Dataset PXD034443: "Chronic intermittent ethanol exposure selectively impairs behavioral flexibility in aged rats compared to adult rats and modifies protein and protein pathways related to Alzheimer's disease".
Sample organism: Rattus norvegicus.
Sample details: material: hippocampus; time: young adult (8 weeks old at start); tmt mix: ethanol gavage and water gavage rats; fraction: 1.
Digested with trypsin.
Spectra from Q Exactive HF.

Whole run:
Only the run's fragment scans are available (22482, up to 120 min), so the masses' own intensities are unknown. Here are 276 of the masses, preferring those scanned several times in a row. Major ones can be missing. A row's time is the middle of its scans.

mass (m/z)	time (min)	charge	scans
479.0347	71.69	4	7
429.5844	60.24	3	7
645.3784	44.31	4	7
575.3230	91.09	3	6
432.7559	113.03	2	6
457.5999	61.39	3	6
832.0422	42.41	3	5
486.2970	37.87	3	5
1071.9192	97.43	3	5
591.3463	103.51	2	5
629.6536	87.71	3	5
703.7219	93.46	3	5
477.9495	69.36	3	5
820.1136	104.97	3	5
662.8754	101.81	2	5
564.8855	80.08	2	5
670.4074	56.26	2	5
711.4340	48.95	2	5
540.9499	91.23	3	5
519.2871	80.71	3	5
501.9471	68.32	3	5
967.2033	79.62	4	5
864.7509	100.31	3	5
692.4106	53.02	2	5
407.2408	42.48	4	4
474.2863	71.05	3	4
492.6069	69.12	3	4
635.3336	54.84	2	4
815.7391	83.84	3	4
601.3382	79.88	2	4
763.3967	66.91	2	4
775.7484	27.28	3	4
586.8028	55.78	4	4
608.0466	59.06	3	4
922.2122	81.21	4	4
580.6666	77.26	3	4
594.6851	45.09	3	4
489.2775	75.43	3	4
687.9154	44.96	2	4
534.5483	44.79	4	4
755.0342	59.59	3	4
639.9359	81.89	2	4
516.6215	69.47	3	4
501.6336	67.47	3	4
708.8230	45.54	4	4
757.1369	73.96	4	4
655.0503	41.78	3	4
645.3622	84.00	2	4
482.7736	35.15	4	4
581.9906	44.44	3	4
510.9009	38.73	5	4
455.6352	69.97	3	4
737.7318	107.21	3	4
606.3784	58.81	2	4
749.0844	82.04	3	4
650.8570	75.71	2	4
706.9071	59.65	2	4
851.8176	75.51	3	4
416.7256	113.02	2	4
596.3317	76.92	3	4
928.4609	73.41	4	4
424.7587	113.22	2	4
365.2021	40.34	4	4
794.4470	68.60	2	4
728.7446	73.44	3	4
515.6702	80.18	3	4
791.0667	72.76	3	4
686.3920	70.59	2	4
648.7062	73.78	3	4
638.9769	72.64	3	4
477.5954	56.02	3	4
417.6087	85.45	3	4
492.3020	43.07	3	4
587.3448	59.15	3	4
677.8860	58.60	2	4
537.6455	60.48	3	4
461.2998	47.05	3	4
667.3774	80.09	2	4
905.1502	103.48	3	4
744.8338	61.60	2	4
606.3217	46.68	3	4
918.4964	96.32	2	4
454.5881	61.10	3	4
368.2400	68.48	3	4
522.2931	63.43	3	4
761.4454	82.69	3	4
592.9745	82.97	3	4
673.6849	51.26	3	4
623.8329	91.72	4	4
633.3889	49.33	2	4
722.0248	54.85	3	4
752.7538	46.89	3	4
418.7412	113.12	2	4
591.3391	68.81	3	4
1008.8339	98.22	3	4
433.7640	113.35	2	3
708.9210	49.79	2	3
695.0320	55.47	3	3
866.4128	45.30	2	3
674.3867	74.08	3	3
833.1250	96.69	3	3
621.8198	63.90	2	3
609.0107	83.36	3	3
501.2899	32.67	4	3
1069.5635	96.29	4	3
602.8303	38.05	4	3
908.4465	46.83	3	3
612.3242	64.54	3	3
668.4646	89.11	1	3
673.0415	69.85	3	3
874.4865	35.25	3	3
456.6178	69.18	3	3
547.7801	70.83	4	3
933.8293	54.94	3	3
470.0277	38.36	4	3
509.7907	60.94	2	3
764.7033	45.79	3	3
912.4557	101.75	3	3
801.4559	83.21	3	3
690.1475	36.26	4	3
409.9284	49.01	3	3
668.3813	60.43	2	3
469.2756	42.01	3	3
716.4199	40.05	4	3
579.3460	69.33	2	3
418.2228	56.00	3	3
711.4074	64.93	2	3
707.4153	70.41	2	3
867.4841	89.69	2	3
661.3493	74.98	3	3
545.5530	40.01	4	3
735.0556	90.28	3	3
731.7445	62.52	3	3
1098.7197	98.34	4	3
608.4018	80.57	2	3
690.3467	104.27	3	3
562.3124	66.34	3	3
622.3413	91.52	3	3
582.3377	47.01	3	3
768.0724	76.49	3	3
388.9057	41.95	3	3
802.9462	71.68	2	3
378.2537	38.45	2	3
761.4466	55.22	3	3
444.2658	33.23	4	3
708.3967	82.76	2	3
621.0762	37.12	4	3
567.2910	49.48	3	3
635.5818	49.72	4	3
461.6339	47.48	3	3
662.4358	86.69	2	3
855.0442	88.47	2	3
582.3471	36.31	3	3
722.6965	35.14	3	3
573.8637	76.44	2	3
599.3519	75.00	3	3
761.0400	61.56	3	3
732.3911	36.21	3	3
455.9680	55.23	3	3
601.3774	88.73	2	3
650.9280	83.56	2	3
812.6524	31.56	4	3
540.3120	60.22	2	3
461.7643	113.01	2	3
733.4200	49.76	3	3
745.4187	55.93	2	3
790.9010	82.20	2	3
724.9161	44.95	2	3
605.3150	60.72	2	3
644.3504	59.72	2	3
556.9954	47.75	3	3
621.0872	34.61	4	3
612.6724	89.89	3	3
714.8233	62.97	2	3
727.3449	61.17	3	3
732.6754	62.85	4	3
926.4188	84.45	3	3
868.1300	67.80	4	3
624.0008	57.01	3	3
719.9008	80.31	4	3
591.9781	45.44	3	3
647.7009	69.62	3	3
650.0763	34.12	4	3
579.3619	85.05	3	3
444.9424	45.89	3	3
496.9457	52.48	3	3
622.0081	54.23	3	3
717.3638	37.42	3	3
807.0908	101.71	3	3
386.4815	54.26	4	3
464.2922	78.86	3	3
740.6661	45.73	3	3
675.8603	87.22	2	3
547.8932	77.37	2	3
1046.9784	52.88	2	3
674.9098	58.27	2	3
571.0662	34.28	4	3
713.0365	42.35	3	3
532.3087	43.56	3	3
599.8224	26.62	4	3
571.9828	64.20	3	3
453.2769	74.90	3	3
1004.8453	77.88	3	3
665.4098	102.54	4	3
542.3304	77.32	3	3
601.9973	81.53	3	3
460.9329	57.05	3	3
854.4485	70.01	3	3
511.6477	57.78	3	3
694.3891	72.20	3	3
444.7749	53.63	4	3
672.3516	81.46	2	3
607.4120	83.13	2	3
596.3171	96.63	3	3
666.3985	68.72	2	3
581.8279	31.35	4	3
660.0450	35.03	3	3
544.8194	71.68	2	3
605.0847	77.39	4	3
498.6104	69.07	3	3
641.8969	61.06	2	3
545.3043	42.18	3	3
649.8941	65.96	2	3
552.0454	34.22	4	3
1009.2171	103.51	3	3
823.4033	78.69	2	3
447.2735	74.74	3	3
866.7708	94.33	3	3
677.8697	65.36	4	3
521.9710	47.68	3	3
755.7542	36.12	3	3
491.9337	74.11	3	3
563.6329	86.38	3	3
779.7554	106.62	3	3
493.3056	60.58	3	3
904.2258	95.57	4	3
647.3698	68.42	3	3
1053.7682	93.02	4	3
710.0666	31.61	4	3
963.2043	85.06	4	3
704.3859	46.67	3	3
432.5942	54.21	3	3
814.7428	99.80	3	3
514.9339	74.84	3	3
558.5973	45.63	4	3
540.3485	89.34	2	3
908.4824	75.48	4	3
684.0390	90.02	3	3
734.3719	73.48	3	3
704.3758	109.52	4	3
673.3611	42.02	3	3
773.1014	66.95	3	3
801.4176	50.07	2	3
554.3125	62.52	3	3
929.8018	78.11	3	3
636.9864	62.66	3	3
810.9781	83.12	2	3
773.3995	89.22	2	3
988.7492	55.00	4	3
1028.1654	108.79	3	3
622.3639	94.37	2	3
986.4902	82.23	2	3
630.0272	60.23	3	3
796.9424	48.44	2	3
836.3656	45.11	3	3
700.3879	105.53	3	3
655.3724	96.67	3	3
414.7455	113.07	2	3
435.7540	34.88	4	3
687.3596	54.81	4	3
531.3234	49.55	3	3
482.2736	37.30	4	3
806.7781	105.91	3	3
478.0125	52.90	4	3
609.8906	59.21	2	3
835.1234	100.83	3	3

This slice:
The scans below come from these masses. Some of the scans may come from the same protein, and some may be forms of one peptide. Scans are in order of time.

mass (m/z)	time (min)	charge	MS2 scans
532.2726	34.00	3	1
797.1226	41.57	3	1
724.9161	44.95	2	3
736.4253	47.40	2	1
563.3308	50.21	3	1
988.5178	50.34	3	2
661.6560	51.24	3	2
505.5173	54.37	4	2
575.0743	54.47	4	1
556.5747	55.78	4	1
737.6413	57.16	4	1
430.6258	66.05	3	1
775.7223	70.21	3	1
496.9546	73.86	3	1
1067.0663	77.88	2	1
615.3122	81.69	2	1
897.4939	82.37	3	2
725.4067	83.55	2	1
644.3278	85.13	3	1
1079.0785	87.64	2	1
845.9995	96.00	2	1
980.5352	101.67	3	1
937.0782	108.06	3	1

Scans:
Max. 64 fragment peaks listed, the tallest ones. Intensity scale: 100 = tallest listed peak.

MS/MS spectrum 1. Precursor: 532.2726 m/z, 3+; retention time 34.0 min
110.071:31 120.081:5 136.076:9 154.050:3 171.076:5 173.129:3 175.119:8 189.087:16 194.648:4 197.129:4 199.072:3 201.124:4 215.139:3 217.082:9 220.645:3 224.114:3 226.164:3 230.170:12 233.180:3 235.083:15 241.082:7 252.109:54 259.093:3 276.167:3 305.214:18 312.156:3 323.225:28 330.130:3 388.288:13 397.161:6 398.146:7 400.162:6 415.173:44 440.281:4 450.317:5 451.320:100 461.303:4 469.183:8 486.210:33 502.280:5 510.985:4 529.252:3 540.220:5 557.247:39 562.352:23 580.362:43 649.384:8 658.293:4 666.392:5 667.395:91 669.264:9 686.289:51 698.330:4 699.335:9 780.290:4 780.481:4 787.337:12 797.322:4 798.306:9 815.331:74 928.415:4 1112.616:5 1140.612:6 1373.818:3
Rank 1: NHYAAEEISEK(+304.21)
Conf.: 0.99
Source protein: Spectrin beta chain, non-erythrocytic 2 (Sptbn2, Q9QWN8)
Fragment ions: H immonium (110.071); Y immonium (136.076); int. IS-CO (173.129); int. SE-CO (189.087); int. SE-H2O (199.072); int. IS (201.124); int. SE (217.082); a2 (224.114); y1++ (226.164); b2-NH3 (235.083); int. EE-H2O (241.082); b2 (252.109); int. EE (259.093); whole tag (305.214); int. AEE (330.130); b3-H2O (397.161); b3-NH3 (398.146); b3 (415.173); y1 (451.320); b4-NH3 (469.183); b4 (486.210); a5 (529.252); b5-NH3 (540.220); b5 (557.247); y2-H2O (562.352); y2 (580.362); y3-H2O (649.384); a6 (658.293); y3 (667.395); b6-NH3 (669.264); b6 (686.289); y4 (780.481); a7 (787.337); b7-H2O (797.322); b7-NH3 (798.306); b7 (815.331); b8 (928.415)

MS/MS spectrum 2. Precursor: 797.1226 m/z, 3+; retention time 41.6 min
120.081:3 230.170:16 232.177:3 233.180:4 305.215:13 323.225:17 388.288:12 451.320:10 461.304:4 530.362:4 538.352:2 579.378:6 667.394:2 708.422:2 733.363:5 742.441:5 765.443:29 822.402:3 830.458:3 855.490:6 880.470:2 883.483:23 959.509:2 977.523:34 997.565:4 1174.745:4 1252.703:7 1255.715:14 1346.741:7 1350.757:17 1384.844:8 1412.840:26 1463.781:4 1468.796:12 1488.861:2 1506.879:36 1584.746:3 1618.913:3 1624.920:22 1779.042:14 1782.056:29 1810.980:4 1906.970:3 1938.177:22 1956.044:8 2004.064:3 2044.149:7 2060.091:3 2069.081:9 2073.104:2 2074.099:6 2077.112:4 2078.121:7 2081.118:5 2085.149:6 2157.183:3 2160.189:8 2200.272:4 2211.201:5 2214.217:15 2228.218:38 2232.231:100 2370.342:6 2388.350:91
Rank 1: STFDK(+304.21)PK(+304.21)PDGEQK(+304.21)
Conf.: 0.99
Source protein: Neurabin-1 (Ppp1r9a, O35867)
Fragment ions: F immonium (120.081); whole tag (305.215); y1 (451.320); y2 (579.378); y3 (708.422); int. PK(+304.21)PD (742.441); y4 (765.443); a5 (855.490); y5 (880.470); b5 (883.483); y6-H2O (959.509); y6 (977.523); a7 (1384.844); b7 (1412.840); y8-H2O (1488.861); y8 (1506.879); b9 (1624.920); b11 (1810.980)

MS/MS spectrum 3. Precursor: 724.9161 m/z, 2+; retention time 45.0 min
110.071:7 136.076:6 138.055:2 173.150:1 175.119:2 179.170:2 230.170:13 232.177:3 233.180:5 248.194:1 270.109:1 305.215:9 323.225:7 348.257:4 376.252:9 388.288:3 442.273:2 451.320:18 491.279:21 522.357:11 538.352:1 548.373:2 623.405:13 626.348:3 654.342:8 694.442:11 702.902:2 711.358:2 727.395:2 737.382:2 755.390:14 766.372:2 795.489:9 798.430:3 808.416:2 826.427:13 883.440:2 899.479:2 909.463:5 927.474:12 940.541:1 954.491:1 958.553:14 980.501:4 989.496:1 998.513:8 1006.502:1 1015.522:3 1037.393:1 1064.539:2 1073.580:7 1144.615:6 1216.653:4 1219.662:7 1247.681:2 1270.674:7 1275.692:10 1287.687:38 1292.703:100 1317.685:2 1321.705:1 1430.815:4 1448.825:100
Rank 1: (+304.21)-ADYTATAK(+304.21)
Conf.: 0.99
Source protein: Neural proliferation differentiation and control protein 1 (Npdc1, F7EWX9)
Fragment ions: Y immonium (136.076); whole tag (305.215); a1 (348.257); b1 (376.252); y1 (451.320); b2 (491.279); y2 (522.357); y3 (623.405); a3 (626.348); b3 (654.342); y4 (694.442); a4 (727.395); b4-H2O (737.382); b4 (755.390); y5 (795.489); a5 (798.430); b5-H2O (808.416); b5 (826.427); a6 (899.479); b6-H2O (909.463); b6 (927.474); y6-H2O (940.541); y6 (958.553); b7-H2O (980.501); b7 (998.513); y7 (1073.580); parent (1448.825)

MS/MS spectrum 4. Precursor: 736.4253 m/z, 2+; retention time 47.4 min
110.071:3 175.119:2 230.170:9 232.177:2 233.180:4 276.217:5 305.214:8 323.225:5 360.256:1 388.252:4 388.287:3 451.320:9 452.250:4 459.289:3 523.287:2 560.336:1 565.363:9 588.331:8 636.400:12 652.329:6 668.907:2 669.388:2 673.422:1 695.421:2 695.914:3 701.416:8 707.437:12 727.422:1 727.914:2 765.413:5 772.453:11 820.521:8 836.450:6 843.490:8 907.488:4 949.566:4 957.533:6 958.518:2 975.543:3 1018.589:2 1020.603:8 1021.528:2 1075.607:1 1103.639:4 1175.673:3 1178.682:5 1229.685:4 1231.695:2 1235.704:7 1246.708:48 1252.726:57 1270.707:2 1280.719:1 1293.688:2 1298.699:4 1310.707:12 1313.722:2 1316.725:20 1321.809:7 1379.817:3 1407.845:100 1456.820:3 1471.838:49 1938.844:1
Rank 1: (+304.21)-M(+15.99)AELAANK(+304.21)
Conf.: 0.99
Source protein: Spectrin beta chain, non-erythrocytic 2 (Sptbn2, Q9QWN8)
Fragment ions: whole tag (305.214); y1 (451.320); b1 (452.250); b2-CH4SO (459.289); b2 (523.287); y2 (565.363); b3-CH4SO (588.331); y3 (636.400); b3 (652.329); b4-CH4SO (701.416); y4 (707.437); parent-H2O++ (727.422); parent-NH3++ (727.914); b4 (765.413); b5-CH4SO (772.453); y5 (820.521); b5 (836.450); b6-CH4SO (843.490); b6 (907.488); y6 (949.566); b7-CH4SO (957.533); y7 (1020.603); b7 (1021.528); parent (1471.838)

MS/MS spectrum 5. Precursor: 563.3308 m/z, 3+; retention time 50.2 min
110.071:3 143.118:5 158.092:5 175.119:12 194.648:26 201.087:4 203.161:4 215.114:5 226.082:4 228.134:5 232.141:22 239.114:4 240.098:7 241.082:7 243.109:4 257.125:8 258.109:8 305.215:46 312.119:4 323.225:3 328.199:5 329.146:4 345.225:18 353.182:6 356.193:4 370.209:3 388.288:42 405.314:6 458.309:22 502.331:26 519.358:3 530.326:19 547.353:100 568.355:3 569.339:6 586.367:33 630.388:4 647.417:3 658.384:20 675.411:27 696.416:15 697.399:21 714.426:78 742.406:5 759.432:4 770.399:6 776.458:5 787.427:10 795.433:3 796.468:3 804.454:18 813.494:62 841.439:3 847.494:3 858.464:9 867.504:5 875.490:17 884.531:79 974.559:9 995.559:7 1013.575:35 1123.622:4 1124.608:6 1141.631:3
Rank 1: (+304.21)-KNQEAVQQLLGR
Conf.: 0.70
Alternative assignments: K(+304.21)NQEAVQQLLGR, 0.30
Source protein: Spectrin beta chain, non-erythrocytic 2 (Sptbn2, Q9QWN8)
Fragment ions for the leading candidate: y1-NH3 (158.092); y1 (175.119); int. EA (201.087); y2-NH3 (215.114); int. VQ (228.134); y2 (232.141); int. QE-H2O (240.098); int. NQ (243.109); int. QQ (257.125); int. QE (258.109); whole tag (305.215); y3-NH3 (328.199); int. QEA (329.146); y3 (345.225); int. VQQ (356.193); int. QQL (370.209); a1 (405.314); y4 (458.309); a2 (519.358); b2-NH3 (530.326); b2 (547.353); y5-NH3 (569.339); y5 (586.367); a3 (647.417); b3-NH3 (658.384); b3 (675.411); y6-NH3 (697.399); y6 (714.426); a4 (776.458); b4-NH3 (787.427); y7-NH3 (796.468); b4 (804.454); y7 (813.494); a5 (847.494); b5-NH3 (858.464); y8-NH3 (867.504); b5 (875.490); y8 (884.531); b6 (974.559); y9-H2O (995.559); y9 (1013.575); y10-H2O (1123.622); y10-NH3 (1124.608); y10 (1141.631)

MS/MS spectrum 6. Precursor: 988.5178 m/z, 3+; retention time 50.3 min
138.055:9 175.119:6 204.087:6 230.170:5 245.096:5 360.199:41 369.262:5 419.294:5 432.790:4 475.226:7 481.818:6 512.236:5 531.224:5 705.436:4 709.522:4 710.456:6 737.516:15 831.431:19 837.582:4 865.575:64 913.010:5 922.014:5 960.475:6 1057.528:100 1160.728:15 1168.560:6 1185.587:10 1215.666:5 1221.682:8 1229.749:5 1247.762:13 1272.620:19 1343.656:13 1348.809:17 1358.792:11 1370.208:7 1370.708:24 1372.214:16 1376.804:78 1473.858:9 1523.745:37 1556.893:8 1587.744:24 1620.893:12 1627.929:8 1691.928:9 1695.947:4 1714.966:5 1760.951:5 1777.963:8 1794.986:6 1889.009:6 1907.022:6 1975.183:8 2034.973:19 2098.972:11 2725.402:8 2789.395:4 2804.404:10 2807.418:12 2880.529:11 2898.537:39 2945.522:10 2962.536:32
Rank 1: (+304.21)-K(+304.21)QPPTSEPM(+15.99)ASQPEGSLVDGQR
Conf.: 0.99
Source protein: Spectrin beta chain, non-erythrocytic 2 (Sptbn2, Q9QWN8)
Fragment ions: y1 (175.119); int. PM(+15.99) (245.096); y3 (360.199); b1++ (369.262); y4 (475.226); b3++ (481.818); int. PPTSE (512.236); int. PM(+15.99)ASQ (531.224); a1 (709.522); b1 (737.516); y8 (831.431); a2 (837.582); b2 (865.575); y9 (960.475); y10 (1057.528); b5 (1160.728); y11-NH3 (1168.560); y11 (1185.587); b6-H2O (1229.749); b6 (1247.762); y12 (1272.620); y13 (1343.656); a7 (1348.809); b7-H2O (1358.792); b7 (1376.804); b8 (1473.858); y15-CH4SO (1523.745); b9-CH4SO (1556.893); y15 (1587.744); b9 (1620.893); b10-CH4SO (1627.929); b10 (1691.928); b11-CH4SO (1714.966); b11-H2O (1760.951); b12-H2O (1889.009); b12 (1907.022); y20-CH4SO (2034.973); y20 (2098.972)

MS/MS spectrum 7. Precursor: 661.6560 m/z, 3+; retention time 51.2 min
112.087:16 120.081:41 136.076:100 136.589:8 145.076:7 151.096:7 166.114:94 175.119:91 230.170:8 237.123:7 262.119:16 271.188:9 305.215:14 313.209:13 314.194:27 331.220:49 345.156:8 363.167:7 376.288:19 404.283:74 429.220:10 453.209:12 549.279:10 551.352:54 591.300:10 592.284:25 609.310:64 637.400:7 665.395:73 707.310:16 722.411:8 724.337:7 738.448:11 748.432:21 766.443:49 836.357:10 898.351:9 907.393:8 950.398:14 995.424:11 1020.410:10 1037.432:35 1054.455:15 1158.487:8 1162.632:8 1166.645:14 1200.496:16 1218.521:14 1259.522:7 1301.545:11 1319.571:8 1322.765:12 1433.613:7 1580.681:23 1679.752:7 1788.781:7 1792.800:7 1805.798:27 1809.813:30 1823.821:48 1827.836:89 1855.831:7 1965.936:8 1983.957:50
Rank 1: (+304.21)-VFNTYSNEDYDRR
Conf.: 0.99
Source protein: Neurabin-1 (Ppp1r9a, O35867)
Fragment ions: R-NH3 immonium (112.087); F immonium (120.081); Y immonium (136.076); y2++ (166.114); y1 (175.119); int. FN (262.119); whole tag (305.215); y2-H2O (313.209); y2-NH3 (314.194); y2 (331.220); int. FNT-H2O (345.156); int. FNT (363.167); a1 (376.288); b1 (404.283); y3-NH3 (429.220); b2 (551.352); y4-H2O (591.300); y4-NH3 (592.284); y4 (609.310); a3 (637.400); b3 (665.395); y5-NH3 (707.310); y5 (724.337); a4 (738.448); b4-H2O (748.432); b4 (766.443); y6-NH3 (836.357); y7-NH3 (950.398); y8-NH3 (1037.432); y8 (1054.455); y9-NH3 (1200.496); y10-NH3 (1301.545)

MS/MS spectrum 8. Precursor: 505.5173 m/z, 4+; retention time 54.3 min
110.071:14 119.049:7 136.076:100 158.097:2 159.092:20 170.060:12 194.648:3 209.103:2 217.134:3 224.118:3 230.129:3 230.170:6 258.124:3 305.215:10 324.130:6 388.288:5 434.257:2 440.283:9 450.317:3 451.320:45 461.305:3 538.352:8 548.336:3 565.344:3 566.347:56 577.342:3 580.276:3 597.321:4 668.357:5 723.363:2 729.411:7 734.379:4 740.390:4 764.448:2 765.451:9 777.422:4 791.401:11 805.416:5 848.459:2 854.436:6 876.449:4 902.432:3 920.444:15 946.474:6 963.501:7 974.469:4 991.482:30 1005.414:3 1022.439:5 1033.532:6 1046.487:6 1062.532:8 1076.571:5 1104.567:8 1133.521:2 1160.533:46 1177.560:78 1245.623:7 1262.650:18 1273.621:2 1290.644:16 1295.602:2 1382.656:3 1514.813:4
Rank 1: (+304.21)-WAEYHADIYDK(+304.21)
Conf.: 0.99
Source protein: 14 kDa phosphohistidine phosphatase (Phpt1, A6JT83)
Fragment ions: H immonium (110.071); Y immonium (136.076); W immonium (159.092); int. HA (209.103); whole tag (305.215); int. HAD (324.130); y1 (451.320); y2-H2O (548.336); y2 (566.347); b7-H2O++ (580.276); y3 (729.411); b4 (854.436); b6 (1062.532); b7 (1177.560); a8 (1262.650); b8 (1290.644)

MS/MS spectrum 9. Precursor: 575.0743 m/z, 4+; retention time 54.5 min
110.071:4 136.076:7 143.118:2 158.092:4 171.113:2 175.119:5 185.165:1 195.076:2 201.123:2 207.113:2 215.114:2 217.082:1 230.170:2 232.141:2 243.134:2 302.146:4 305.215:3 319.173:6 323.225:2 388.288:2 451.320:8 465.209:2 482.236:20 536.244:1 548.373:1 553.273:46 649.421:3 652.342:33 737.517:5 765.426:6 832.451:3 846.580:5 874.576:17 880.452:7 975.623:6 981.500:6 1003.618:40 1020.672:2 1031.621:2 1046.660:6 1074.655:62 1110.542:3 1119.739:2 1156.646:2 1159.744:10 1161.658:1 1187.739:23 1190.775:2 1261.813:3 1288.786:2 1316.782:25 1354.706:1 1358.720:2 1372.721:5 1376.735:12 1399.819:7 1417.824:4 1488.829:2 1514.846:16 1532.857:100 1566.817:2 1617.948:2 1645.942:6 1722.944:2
Rank 1: (+304.21)-K(+304.21)HEAIETDIVAYSGR
Conf.: 0.99
Source protein: Spectrin beta chain, non-erythrocytic 2 (Sptbn2, Q9QWN8)
Fragment ions: H immonium (110.071); Y immonium (136.076); int. VA-CO (143.118); y1-NH3 (158.092); int. VA (171.113); y1 (175.119); y2-NH3 (215.114); int. TD (217.082); y2 (232.141); int. IE (243.134); y3-NH3 (302.146); whole tag (305.215); y3 (319.173); y4-NH3 (465.209); y4 (482.236); y5-NH3 (536.244); y5 (553.273); y6 (652.342); b1 (737.517); y7 (765.426); a2 (846.580); b2 (874.576); y8 (880.452); a3 (975.623); y9 (981.500); b3 (1003.618); a4 (1046.660); b4 (1074.655); y10 (1110.542); a5 (1159.744); b5 (1187.739); a6 (1288.786); b6 (1316.782); b7-H2O (1399.819); b7 (1417.824); b8-H2O (1514.846); b8 (1532.857); a9 (1617.948); b9 (1645.942)

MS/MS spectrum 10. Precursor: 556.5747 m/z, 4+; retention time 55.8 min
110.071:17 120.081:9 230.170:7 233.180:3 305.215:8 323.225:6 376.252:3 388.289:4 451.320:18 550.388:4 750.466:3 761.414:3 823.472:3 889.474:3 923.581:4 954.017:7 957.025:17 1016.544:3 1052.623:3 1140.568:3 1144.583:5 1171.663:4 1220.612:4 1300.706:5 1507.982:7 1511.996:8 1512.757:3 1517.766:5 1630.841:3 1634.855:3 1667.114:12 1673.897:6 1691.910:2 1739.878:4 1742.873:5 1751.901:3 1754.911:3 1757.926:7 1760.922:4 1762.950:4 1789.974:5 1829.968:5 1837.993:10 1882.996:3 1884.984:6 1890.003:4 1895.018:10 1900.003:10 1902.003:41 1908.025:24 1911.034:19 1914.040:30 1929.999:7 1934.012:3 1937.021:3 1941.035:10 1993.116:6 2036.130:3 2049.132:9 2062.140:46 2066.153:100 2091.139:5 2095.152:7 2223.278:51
Rank 1: not identified

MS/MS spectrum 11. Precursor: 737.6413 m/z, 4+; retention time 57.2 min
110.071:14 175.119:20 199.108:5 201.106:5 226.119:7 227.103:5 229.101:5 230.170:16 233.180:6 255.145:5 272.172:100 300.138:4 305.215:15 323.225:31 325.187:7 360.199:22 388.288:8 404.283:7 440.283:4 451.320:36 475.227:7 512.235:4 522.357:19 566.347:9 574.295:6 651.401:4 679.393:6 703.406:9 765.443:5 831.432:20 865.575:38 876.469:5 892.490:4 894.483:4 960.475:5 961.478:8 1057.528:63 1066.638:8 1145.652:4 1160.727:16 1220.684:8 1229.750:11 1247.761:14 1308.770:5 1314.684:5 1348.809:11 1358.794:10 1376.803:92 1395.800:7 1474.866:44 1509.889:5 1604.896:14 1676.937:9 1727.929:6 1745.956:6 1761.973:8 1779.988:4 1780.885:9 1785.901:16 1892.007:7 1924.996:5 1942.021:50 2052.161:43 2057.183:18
Compared with scan 6, this peptide measures about 16.00 Da lighter. Shared peaks include scan 6's b6, b7, y1, y3, y4, y8, y9 and y10. Shifted by that mass: that scan's b9 to 1604.896.
Rank 1: (+304.21)-K(+304.21)QPPTSEPMASQPEGSLVDGQR
Conf.: 0.99
Source protein: Spectrin beta chain, non-erythrocytic 2 (Sptbn2, Q9QWN8)
Fragment ions: y1 (175.119); int. PMA (300.138); whole tag (305.215); y3 (360.199); y4 (475.227); int. PPTSE (512.235); y5 (574.295); y8 (831.432); b2 (865.575); y9 (960.475); y10 (1057.528); b5 (1160.727); b6-H2O (1229.750); b6 (1247.761); b20-NH3++ (1314.684); a7 (1348.809); b7-H2O (1358.794); b7 (1376.803); b9 (1604.896)
Looks chimeric with: (+304.21)-VK(+304.21)DDIESLHDK(+304.21) [z=3] - y1 (451.320); y2 (566.347); y3 (703.406); b4 (1066.638); y7 (1145.652); b6 (1308.770); b7 (1395.800)

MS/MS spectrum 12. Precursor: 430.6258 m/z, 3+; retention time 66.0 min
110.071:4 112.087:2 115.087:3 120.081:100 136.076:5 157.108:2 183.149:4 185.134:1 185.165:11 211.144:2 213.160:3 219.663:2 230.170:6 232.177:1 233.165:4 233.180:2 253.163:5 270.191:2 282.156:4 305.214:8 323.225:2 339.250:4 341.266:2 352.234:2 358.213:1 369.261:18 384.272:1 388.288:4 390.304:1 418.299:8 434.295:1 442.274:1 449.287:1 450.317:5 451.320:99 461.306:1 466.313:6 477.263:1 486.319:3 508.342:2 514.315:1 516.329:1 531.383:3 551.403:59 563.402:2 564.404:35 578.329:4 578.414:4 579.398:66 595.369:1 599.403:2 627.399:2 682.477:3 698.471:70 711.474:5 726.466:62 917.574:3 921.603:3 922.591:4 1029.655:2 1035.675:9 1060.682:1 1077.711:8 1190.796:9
Rank 1: VIRPIFLK(+304.21)
Conf.: 0.90
Alternative assignments: VIRPLFLK(+304.21), 0.10
Source protein: Receptor expression-enhancing protein 5 (Reep5, B2RZ37) (or a close relative)
Fragment ions for the leading candidate: R-NH3 immonium (112.087); F immonium (120.081); int. PI-CO (183.149); b3++ (185.134); a2 (185.165); int. PI (211.144); b2 (213.160); int. IR (270.191); whole tag (305.214); a3 (341.266); b3-NH3 (352.234); int. PIF (358.213); b3 (369.261); y1-NH3 (434.295); b4-NH3 (449.287); y1 (451.320); y5++ (461.306); b4 (466.313); int. RPIF (514.315); a5 (551.403); y2 (564.404); b5 (579.398); a6 (698.471); y3 (711.474); b6 (726.466); y5 (921.603); y6-NH3 (1060.682); y6 (1077.711); y7 (1190.796)

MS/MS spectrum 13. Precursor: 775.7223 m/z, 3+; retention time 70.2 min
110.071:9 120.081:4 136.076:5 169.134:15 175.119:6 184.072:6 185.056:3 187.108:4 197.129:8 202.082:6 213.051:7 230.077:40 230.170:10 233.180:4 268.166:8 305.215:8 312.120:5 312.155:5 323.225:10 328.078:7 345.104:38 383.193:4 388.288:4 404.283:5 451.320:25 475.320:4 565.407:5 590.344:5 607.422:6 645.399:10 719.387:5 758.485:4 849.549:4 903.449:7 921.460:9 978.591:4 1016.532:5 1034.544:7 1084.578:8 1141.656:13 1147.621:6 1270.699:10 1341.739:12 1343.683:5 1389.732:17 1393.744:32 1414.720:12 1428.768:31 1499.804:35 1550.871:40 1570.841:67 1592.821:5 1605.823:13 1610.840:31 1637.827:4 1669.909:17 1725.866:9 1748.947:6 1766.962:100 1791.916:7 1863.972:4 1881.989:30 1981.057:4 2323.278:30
Rank 1: NDDVDPVAASAEYELEK(+304.21)R
Conf.: 0.99
Source protein: Neurabin-1 (Ppp1r9a, O35867)
Fragment ions: Y immonium (136.076); int. PV-CO (169.134); y1 (175.119); int. PV (197.129); a2 (202.082); b2-NH3 (213.051); b2 (230.077); int. PVA (268.166); whole tag (305.215); int. VDP (312.155); b3-NH3 (328.078); b3 (345.104); int. DPVA (383.193); y2 (607.422); y4 (849.549); y5 (978.591); y6 (1141.656); y7 (1270.699); y8 (1341.739); y9 (1428.768); y10 (1499.804); y11 (1570.841); y12 (1669.909); y13-H2O (1748.947); y13 (1766.962); y14-H2O (1863.972); y14 (1881.989); y15 (1981.057)

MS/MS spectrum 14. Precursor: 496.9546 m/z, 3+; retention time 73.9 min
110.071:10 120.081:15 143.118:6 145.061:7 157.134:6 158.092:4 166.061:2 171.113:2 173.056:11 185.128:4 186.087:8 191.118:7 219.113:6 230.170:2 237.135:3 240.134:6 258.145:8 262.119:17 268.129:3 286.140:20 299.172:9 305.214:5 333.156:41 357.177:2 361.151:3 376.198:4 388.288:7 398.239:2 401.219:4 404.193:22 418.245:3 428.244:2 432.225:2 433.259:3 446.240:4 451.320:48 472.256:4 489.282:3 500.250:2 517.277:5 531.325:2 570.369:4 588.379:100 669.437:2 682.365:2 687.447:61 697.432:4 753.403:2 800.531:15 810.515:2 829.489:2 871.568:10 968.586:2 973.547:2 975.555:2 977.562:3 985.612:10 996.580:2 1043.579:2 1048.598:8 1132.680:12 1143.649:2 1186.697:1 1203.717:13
Rank 1: DGLAFNAIVHK(+304.21)
Conf.: 0.99
Source protein: Spectrin beta chain, non-erythrocytic 2 (Sptbn2, Q9QWN8)
Fragment ions: H immonium (110.071); F immonium (120.081); int. GL-CO (143.118); a2 (145.061); int. LA-CO (157.134); int. NA-CO (158.092); int. GL (171.113); b2 (173.056); int. LA (185.128); int. NA (186.087); int. AF-CO (191.118); int. AF (219.113); int. VH (237.135); a3 (258.145); int. FN (262.119); b3-H2O (268.129); b3 (286.140); int. NAI (299.172); whole tag (305.214); int. AFN (333.156); b4 (357.177); int. NAIV (398.239); int. AFNA (404.193); int. LAFN (446.240); y1 (451.320); y2-H2O (570.369); y2 (588.379); y3-H2O (669.437); y3 (687.447); y4 (800.531); y5 (871.568); y6-NH3 (968.586); y6 (985.612); y7 (1132.680); y8-NH3 (1186.697); y8 (1203.717)

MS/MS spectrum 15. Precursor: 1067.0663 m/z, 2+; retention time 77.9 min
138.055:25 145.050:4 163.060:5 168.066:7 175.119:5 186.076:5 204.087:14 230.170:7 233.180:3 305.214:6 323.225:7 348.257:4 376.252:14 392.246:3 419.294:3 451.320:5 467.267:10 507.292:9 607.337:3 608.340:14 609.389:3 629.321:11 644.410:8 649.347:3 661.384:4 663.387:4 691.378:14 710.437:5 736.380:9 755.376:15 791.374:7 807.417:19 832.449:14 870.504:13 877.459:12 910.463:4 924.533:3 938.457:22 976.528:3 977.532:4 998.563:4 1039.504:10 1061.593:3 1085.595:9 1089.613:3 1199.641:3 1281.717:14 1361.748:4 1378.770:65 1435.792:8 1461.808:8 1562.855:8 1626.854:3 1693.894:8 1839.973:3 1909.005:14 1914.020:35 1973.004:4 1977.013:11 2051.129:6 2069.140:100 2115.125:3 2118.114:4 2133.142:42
Rank 1: (+304.21)-AMTM(+15.99)PPVSQPEGSIVLR
Conf.: 0.90
Source protein: Spectrin beta chain, non-erythrocytic 2 (Sptbn2, Q9QWN8)
Fragment ions: y1 (175.119); whole tag (305.214); a1 (348.257); b1 (376.252); b2 (507.292); b3 (608.340); y6 (644.410); b4-CH4SO (691.378); b4 (755.376); y8 (870.504); y9 (998.563); y10 (1085.595); b9-CH4SO (1199.641); y12 (1281.717); y13-NH3 (1361.748); y13 (1378.770); y14-CH4SO (1461.808); y15-CH4SO (1562.855); y15 (1626.854); y16-CH4SO (1693.894); parent (2133.142)

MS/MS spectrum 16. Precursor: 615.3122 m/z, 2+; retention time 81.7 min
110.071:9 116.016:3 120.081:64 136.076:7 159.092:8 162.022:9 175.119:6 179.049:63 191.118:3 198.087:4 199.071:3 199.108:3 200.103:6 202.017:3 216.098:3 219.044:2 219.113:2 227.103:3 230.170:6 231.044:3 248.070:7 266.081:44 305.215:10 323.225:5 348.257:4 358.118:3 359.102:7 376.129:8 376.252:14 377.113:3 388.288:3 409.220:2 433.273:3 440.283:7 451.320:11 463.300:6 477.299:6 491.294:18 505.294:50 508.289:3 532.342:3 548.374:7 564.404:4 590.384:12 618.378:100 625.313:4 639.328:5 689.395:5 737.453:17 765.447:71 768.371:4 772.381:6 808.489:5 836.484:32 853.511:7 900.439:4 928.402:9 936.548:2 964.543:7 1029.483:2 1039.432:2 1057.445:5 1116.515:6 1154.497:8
Rank 1: (+304.21)-AELFAQSC(+57.02)
Conf.: 0.99
Source protein: Spectrin beta chain, non-erythrocytic 2 (Sptbn2, Q9QWN8)
Fragment ions: F immonium (120.081); y1 (179.049); int. FA-CO (191.118); int. QS-H2O (198.087); int. AQ (200.103); int. QS (216.098); int. FA (219.113); y2-H2O (248.070); y2 (266.081); whole tag (305.215); a1 (348.257); y3-H2O (376.129); b1 (376.252); y3-NH3 (377.113); a2 (477.299); b2 (505.294); a3 (590.384); b3 (618.378); a4 (737.453); b4 (765.447); a5 (808.489); b5 (836.484); a6 (936.548); b6 (964.543)

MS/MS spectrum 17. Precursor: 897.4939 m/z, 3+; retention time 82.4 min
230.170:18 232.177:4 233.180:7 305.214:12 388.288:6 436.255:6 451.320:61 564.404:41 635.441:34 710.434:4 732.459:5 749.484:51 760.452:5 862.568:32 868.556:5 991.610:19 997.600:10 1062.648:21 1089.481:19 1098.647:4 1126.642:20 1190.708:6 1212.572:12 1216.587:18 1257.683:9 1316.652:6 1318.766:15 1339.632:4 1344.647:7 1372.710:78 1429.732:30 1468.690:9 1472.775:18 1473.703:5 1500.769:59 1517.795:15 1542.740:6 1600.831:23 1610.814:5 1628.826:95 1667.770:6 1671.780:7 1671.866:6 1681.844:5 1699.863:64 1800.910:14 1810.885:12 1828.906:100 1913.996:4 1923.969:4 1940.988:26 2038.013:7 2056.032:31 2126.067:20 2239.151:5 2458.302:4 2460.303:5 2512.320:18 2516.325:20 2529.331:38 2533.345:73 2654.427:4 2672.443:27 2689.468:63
Rank 1: (+304.21)-MK(+304.21)EEMDGAQAELNALK(+304.21)
Conf.: 0.99
Source protein: Tumor susceptibility gene 101 protein (Tsg101, Q6IRE4)
Fragment ions: whole tag (305.214); b1 (436.255); y1 (451.320); y2 (564.404); y3 (635.441); y4-NH3 (732.459); y4 (749.484); y5 (862.568); b2 (868.556); y6 (991.610); b3 (997.600); y7 (1062.648); a4 (1098.647); b4 (1126.642); y8 (1190.708); b5 (1257.683); y10 (1318.766); b6 (1372.710); b7 (1429.732); a8 (1472.775); b8 (1500.769); a9 (1600.831); b9-H2O (1610.814); b9 (1628.826); a10 (1671.866); b10-H2O (1681.844); b10 (1699.863); a11 (1800.910); b11-H2O (1810.885); b11 (1828.906); b12-H2O (1923.969); b13-H2O (2038.013); b13 (2056.032)

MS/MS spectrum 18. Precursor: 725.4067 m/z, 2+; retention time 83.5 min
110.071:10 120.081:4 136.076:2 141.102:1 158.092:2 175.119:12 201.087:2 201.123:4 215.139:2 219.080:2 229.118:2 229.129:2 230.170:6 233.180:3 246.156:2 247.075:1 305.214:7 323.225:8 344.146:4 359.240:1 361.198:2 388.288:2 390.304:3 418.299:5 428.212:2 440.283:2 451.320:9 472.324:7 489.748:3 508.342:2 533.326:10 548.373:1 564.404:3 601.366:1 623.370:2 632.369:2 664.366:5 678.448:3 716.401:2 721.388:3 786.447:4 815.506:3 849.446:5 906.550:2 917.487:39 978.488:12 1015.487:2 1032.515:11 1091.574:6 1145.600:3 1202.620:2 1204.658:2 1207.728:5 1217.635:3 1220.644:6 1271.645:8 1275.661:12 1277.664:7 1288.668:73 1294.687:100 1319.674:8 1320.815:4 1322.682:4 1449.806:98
Rank 1: (+304.21)-IDMGQELLAR
Conf.: 0.99
Source protein: Spectrin beta chain, non-erythrocytic 2 (Sptbn2, Q9QWN8)
Fragment ions: y1-NH3 (158.092); y1 (175.119); y2-NH3 (229.129); y2 (246.156); whole tag (305.214); y3 (359.240); a1 (390.304); b1 (418.299); int. GQEL (428.212); y4 (472.324); b2 (533.326); y5 (601.366); b3 (664.366); parent-H2O++ (716.401); b4 (721.388); y7 (786.447); b5 (849.446); y8 (917.487); b6 (978.488); y9-NH3 (1015.487); y9 (1032.515); b7 (1091.574); b8 (1204.658); parent (1449.806)

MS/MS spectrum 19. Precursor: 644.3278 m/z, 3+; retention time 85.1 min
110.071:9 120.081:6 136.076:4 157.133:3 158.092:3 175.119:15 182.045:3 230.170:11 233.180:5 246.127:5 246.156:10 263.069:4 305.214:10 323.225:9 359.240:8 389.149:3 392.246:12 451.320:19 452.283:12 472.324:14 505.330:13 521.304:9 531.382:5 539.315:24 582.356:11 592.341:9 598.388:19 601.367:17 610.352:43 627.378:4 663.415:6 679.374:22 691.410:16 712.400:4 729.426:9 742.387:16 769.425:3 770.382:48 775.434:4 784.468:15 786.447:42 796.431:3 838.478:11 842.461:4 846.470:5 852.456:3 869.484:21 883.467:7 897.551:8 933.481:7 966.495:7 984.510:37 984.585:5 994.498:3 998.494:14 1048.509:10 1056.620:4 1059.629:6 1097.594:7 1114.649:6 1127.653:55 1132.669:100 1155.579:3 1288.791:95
Relative to scan 18, this peptide measures about 481.16 Da heavier. Shared peaks include scan 18's y1, y2, y3, y4, y5 and y7.
Rank 1: (+304.21)-FSAC(+57.02)IDM(+15.99)GQELLAR
Conf.: 0.99
Source protein: Spectrin beta chain, non-erythrocytic 2 (Sptbn2, Q9QWN8)
Fragment ions: F immonium (120.081); y1-NH3 (158.092); y1 (175.119); y2 (246.156); whole tag (305.214); y3 (359.240); int. C(+57.02)ID (389.149); b1 (452.283); y4 (472.324); b2-H2O (521.304); b2 (539.315); a3 (582.356); b3-H2O (592.341); y5 (601.367); b3 (610.352); y6-NH3 (712.400); y6 (729.426); a4 (742.387); y7-NH3 (769.425); b4 (770.382); y7 (786.447); y8-CH4SO (869.484); b5 (883.467); y8 (933.481); y9-CH4SO (984.510); b6 (998.494); y9 (1048.509); y10-CH4SO (1097.594)

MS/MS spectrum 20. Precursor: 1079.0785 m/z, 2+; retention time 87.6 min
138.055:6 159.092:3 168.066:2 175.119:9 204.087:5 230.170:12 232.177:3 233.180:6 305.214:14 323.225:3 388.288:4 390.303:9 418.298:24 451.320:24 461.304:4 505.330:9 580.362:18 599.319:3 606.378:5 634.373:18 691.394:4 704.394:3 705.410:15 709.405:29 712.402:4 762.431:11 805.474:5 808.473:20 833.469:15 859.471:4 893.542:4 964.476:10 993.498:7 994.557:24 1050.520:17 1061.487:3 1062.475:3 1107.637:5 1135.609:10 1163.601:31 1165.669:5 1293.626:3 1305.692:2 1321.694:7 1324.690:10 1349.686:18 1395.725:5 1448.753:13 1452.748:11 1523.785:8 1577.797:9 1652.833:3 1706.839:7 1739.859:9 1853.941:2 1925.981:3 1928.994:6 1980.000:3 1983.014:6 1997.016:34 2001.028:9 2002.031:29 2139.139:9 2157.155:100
Rank 1: (+304.21)-LSEAGAC(+57.02)GLWVEEK(+304.21)
Conf.: 0.99
Source protein: Spectrin beta chain, non-erythrocytic 2 (Sptbn2, Q9QWN8)
Fragment ions: W immonium (159.092); whole tag (305.214); a1 (390.303); b1 (418.298); y1 (451.320); b2 (505.330); y2 (580.362); a3 (606.378); b3 (634.373); y3-H2O (691.394); b4 (705.410); y3 (709.405); b5 (762.431); a6 (805.474); y4 (808.473); b6 (833.469); b7 (993.498); y5 (994.557); b8 (1050.520); y6 (1107.637); a9 (1135.609); b9 (1163.601); a10 (1321.694); y8 (1324.690); b10 (1349.686); y9 (1395.725); b11 (1448.753); y10 (1452.748); y11 (1523.785); b12 (1577.797); y12 (1652.833); b13 (1706.839); y13 (1739.859); parent (2157.155)

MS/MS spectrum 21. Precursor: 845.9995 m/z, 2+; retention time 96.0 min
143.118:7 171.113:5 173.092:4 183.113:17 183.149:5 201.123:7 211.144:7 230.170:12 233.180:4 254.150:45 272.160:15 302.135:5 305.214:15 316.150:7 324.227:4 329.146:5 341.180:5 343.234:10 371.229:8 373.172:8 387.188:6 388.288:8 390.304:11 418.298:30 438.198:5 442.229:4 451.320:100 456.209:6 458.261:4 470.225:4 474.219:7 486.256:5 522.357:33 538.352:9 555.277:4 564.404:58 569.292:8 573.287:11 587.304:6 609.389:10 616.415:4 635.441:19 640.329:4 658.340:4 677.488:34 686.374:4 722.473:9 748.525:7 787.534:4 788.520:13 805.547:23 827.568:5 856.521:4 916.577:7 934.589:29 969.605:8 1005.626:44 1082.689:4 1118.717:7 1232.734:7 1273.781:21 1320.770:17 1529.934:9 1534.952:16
Rank 1: VTAVSDIAEQLLK(+304.21)
Conf.: 0.99
Source protein: Spectrin beta chain, non-erythrocytic 2 (Sptbn2, Q9QWN8)
Fragment ions: int. AV-CO (143.118); int. AV (171.113); int. TA (173.092); b2-H2O (183.113); b2 (201.123); b3-H2O (254.150); b3 (272.160); int. VSD (302.135); whole tag (305.214); int. SDI (316.150); int. AEQ (329.146); a4 (343.234); b4 (371.229); int. AVSD (373.172); int. SDIA (387.188); int. IAEQ (442.229); y1 (451.320); b5 (458.261); b6-H2O (555.277); y2 (564.404); b6 (573.287); y3 (677.488); b7 (686.374); y4-H2O (787.534); y4-NH3 (788.520); y4 (805.547); y5-H2O (916.577); y5 (934.589); y6 (1005.626); y7 (1118.717); y9 (1320.770)

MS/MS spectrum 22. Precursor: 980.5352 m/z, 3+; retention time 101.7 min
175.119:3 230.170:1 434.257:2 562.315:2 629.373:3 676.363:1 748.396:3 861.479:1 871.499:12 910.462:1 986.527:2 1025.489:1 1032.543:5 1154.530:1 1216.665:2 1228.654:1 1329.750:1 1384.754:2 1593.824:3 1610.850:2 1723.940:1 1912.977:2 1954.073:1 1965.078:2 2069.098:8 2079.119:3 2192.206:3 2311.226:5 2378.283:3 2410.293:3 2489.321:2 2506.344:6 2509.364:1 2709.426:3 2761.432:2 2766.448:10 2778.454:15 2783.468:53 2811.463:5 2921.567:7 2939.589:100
Rank 1: (+304.21)-EQWLNGLALPERLEDLEVVQQR
Conf.: 0.99
Source protein: Spectrin beta chain, non-erythrocytic 2 (Sptbn2, Q9QWN8)
Fragment ions: y1 (175.119); b1 (434.257); b2 (562.315); y5 (629.373); b3 (748.396); b4 (861.479); y7 (871.499); y8 (986.527); b6 (1032.543); b8 (1216.665); y10 (1228.654); b9 (1329.750); y11 (1384.754); y13-NH3 (1593.824); y13 (1610.850); y14 (1723.940); b14 (1954.073); y17 (1965.078); b15 (2069.098); y18 (2079.119); y19 (2192.206); b17 (2311.226); y20 (2378.283); b18 (2410.293); y21-NH3 (2489.321); y21 (2506.344); b19 (2509.364); parent (2939.589)

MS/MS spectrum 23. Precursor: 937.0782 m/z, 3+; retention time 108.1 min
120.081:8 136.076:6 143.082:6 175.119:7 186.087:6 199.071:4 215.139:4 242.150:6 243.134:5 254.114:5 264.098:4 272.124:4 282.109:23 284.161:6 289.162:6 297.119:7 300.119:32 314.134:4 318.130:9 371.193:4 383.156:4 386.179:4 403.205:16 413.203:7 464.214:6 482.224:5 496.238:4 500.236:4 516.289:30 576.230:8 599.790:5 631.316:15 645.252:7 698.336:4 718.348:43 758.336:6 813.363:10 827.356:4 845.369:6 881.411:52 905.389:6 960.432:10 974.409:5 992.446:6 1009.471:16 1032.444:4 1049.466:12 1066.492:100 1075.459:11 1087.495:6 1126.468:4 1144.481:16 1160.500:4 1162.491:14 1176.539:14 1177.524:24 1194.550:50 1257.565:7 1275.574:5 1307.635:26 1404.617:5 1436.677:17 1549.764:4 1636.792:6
Rank 1: (+42.01)-SSTLS(+79.97)PTDFDSLEIQGQYSDINNR
Conf.: 0.90
Source protein: Spectrin beta chain, non-erythrocytic 2 (Sptbn2, Q9QWN8)
Fragment ions: F immonium (120.081); Y immonium (136.076); y1 (175.119); int. QG (186.087); b2-H2O (199.071); int. TL (215.139); int. IQ (242.150); int. LE (243.134); y2 (289.162); b3-H2O (300.119); int. PTD (314.134); b3 (318.130); int. EIQ (371.193); y3-NH3 (386.179); y3 (403.205); b4-H2O (413.203); y8-H2O++ (496.238); b5-H3PO4 (500.236); y4 (516.289); int. PTDFD (576.230); y5 (631.316); b7-H3PO4 (698.336); y6 (718.348); b8-H3PO4 (813.363); y7 (881.411); b9-H3PO4 (960.432); y8-NH3 (992.446); y8 (1009.471); y9-NH3 (1049.466); y9 (1066.492); b10-H3PO4 (1075.459); b11-H3PO4 (1162.491); y10-H2O (1176.539); y10-NH3 (1177.524); y10 (1194.550); b12-H3PO4 (1275.574); y11 (1307.635); b13-H3PO4 (1404.617); y12 (1436.677); y13 (1549.764); y14 (1636.792)

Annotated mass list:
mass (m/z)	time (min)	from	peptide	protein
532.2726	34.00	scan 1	NHYAAEEISEK(+304.21)	Sptbn2
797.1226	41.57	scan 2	STFDK(+304.21)PK(+304.21)PDGEQK(+304.21)	Ppp1r9a
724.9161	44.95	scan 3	(+304.21)-ADYTATAK(+304.21)	Npdc1
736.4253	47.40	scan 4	(+304.21)-M(+15.99)AELAANK(+304.21)	Sptbn2
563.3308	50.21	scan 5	(+304.21)-KNQEAVQQLLGR (site uncertain)	Sptbn2
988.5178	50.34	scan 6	(+304.21)-K(+304.21)QPPTSEPM(+15.99)ASQPEGSLVDGQR	Sptbn2
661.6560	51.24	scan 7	(+304.21)-VFNTYSNEDYDRR	Ppp1r9a
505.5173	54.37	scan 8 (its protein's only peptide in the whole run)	(+304.21)-WAEYHADIYDK(+304.21)	Phpt1 (rests on one peptide)
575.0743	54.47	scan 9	(+304.21)-K(+304.21)HEAIETDIVAYSGR	Sptbn2
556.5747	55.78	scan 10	not assigned	-
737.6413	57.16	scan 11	(+304.21)-K(+304.21)QPPTSEPMASQPEGSLVDGQR	Sptbn2
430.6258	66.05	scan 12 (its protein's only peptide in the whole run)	VIRPIFLK(+304.21)	Reep5 (or a close relative) (rests on one peptide)
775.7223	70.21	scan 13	NDDVDPVAASAEYELEK(+304.21)R	Ppp1r9a
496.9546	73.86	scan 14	DGLAFNAIVHK(+304.21)	Sptbn2
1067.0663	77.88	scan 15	(+304.21)-AMTM(+15.99)PPVSQPEGSIVLR	Sptbn2
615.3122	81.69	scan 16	(+304.21)-AELFAQSC(+57.02)	Sptbn2
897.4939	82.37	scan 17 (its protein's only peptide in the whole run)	(+304.21)-MK(+304.21)EEMDGAQAELNALK(+304.21)	Tsg101 (rests on one peptide)
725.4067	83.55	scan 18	(+304.21)-IDMGQELLAR	Sptbn2
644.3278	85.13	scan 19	(+304.21)-FSAC(+57.02)IDM(+15.99)GQELLAR	Sptbn2
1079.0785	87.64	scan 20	(+304.21)-LSEAGAC(+57.02)GLWVEEK(+304.21)	Sptbn2
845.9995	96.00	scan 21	VTAVSDIAEQLLK(+304.21)	Sptbn2
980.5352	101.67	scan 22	(+304.21)-EQWLNGLALPERLEDLEVVQQR	Sptbn2
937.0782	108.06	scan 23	(+42.01)-SSTLS(+79.97)PTDFDSLEIQGQYSDINNR	Sptbn2

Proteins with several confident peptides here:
- Scans 1, 4, 5, 6, 9, 11, 14, 15, 16, 18, 19, 20, 21, 22 and 23: 14 peptides of Spectrin beta chain, non-erythrocytic 2 (Sptbn2, Q9QWN8). These scans cover residues 2-25, 207-217, 466-480, 858-893, 908-920, 1262-1273, 1323-1330, 1385-1392, 1963-1987, 2096-2117 and 2352-2368 of its 2388 residues.
- Scans 2, 7 and 13: 3 peptides of Neurabin-1 (Ppp1r9a, O35867). These scans cover residues 32-44 and 467-497 of its 1095 residues.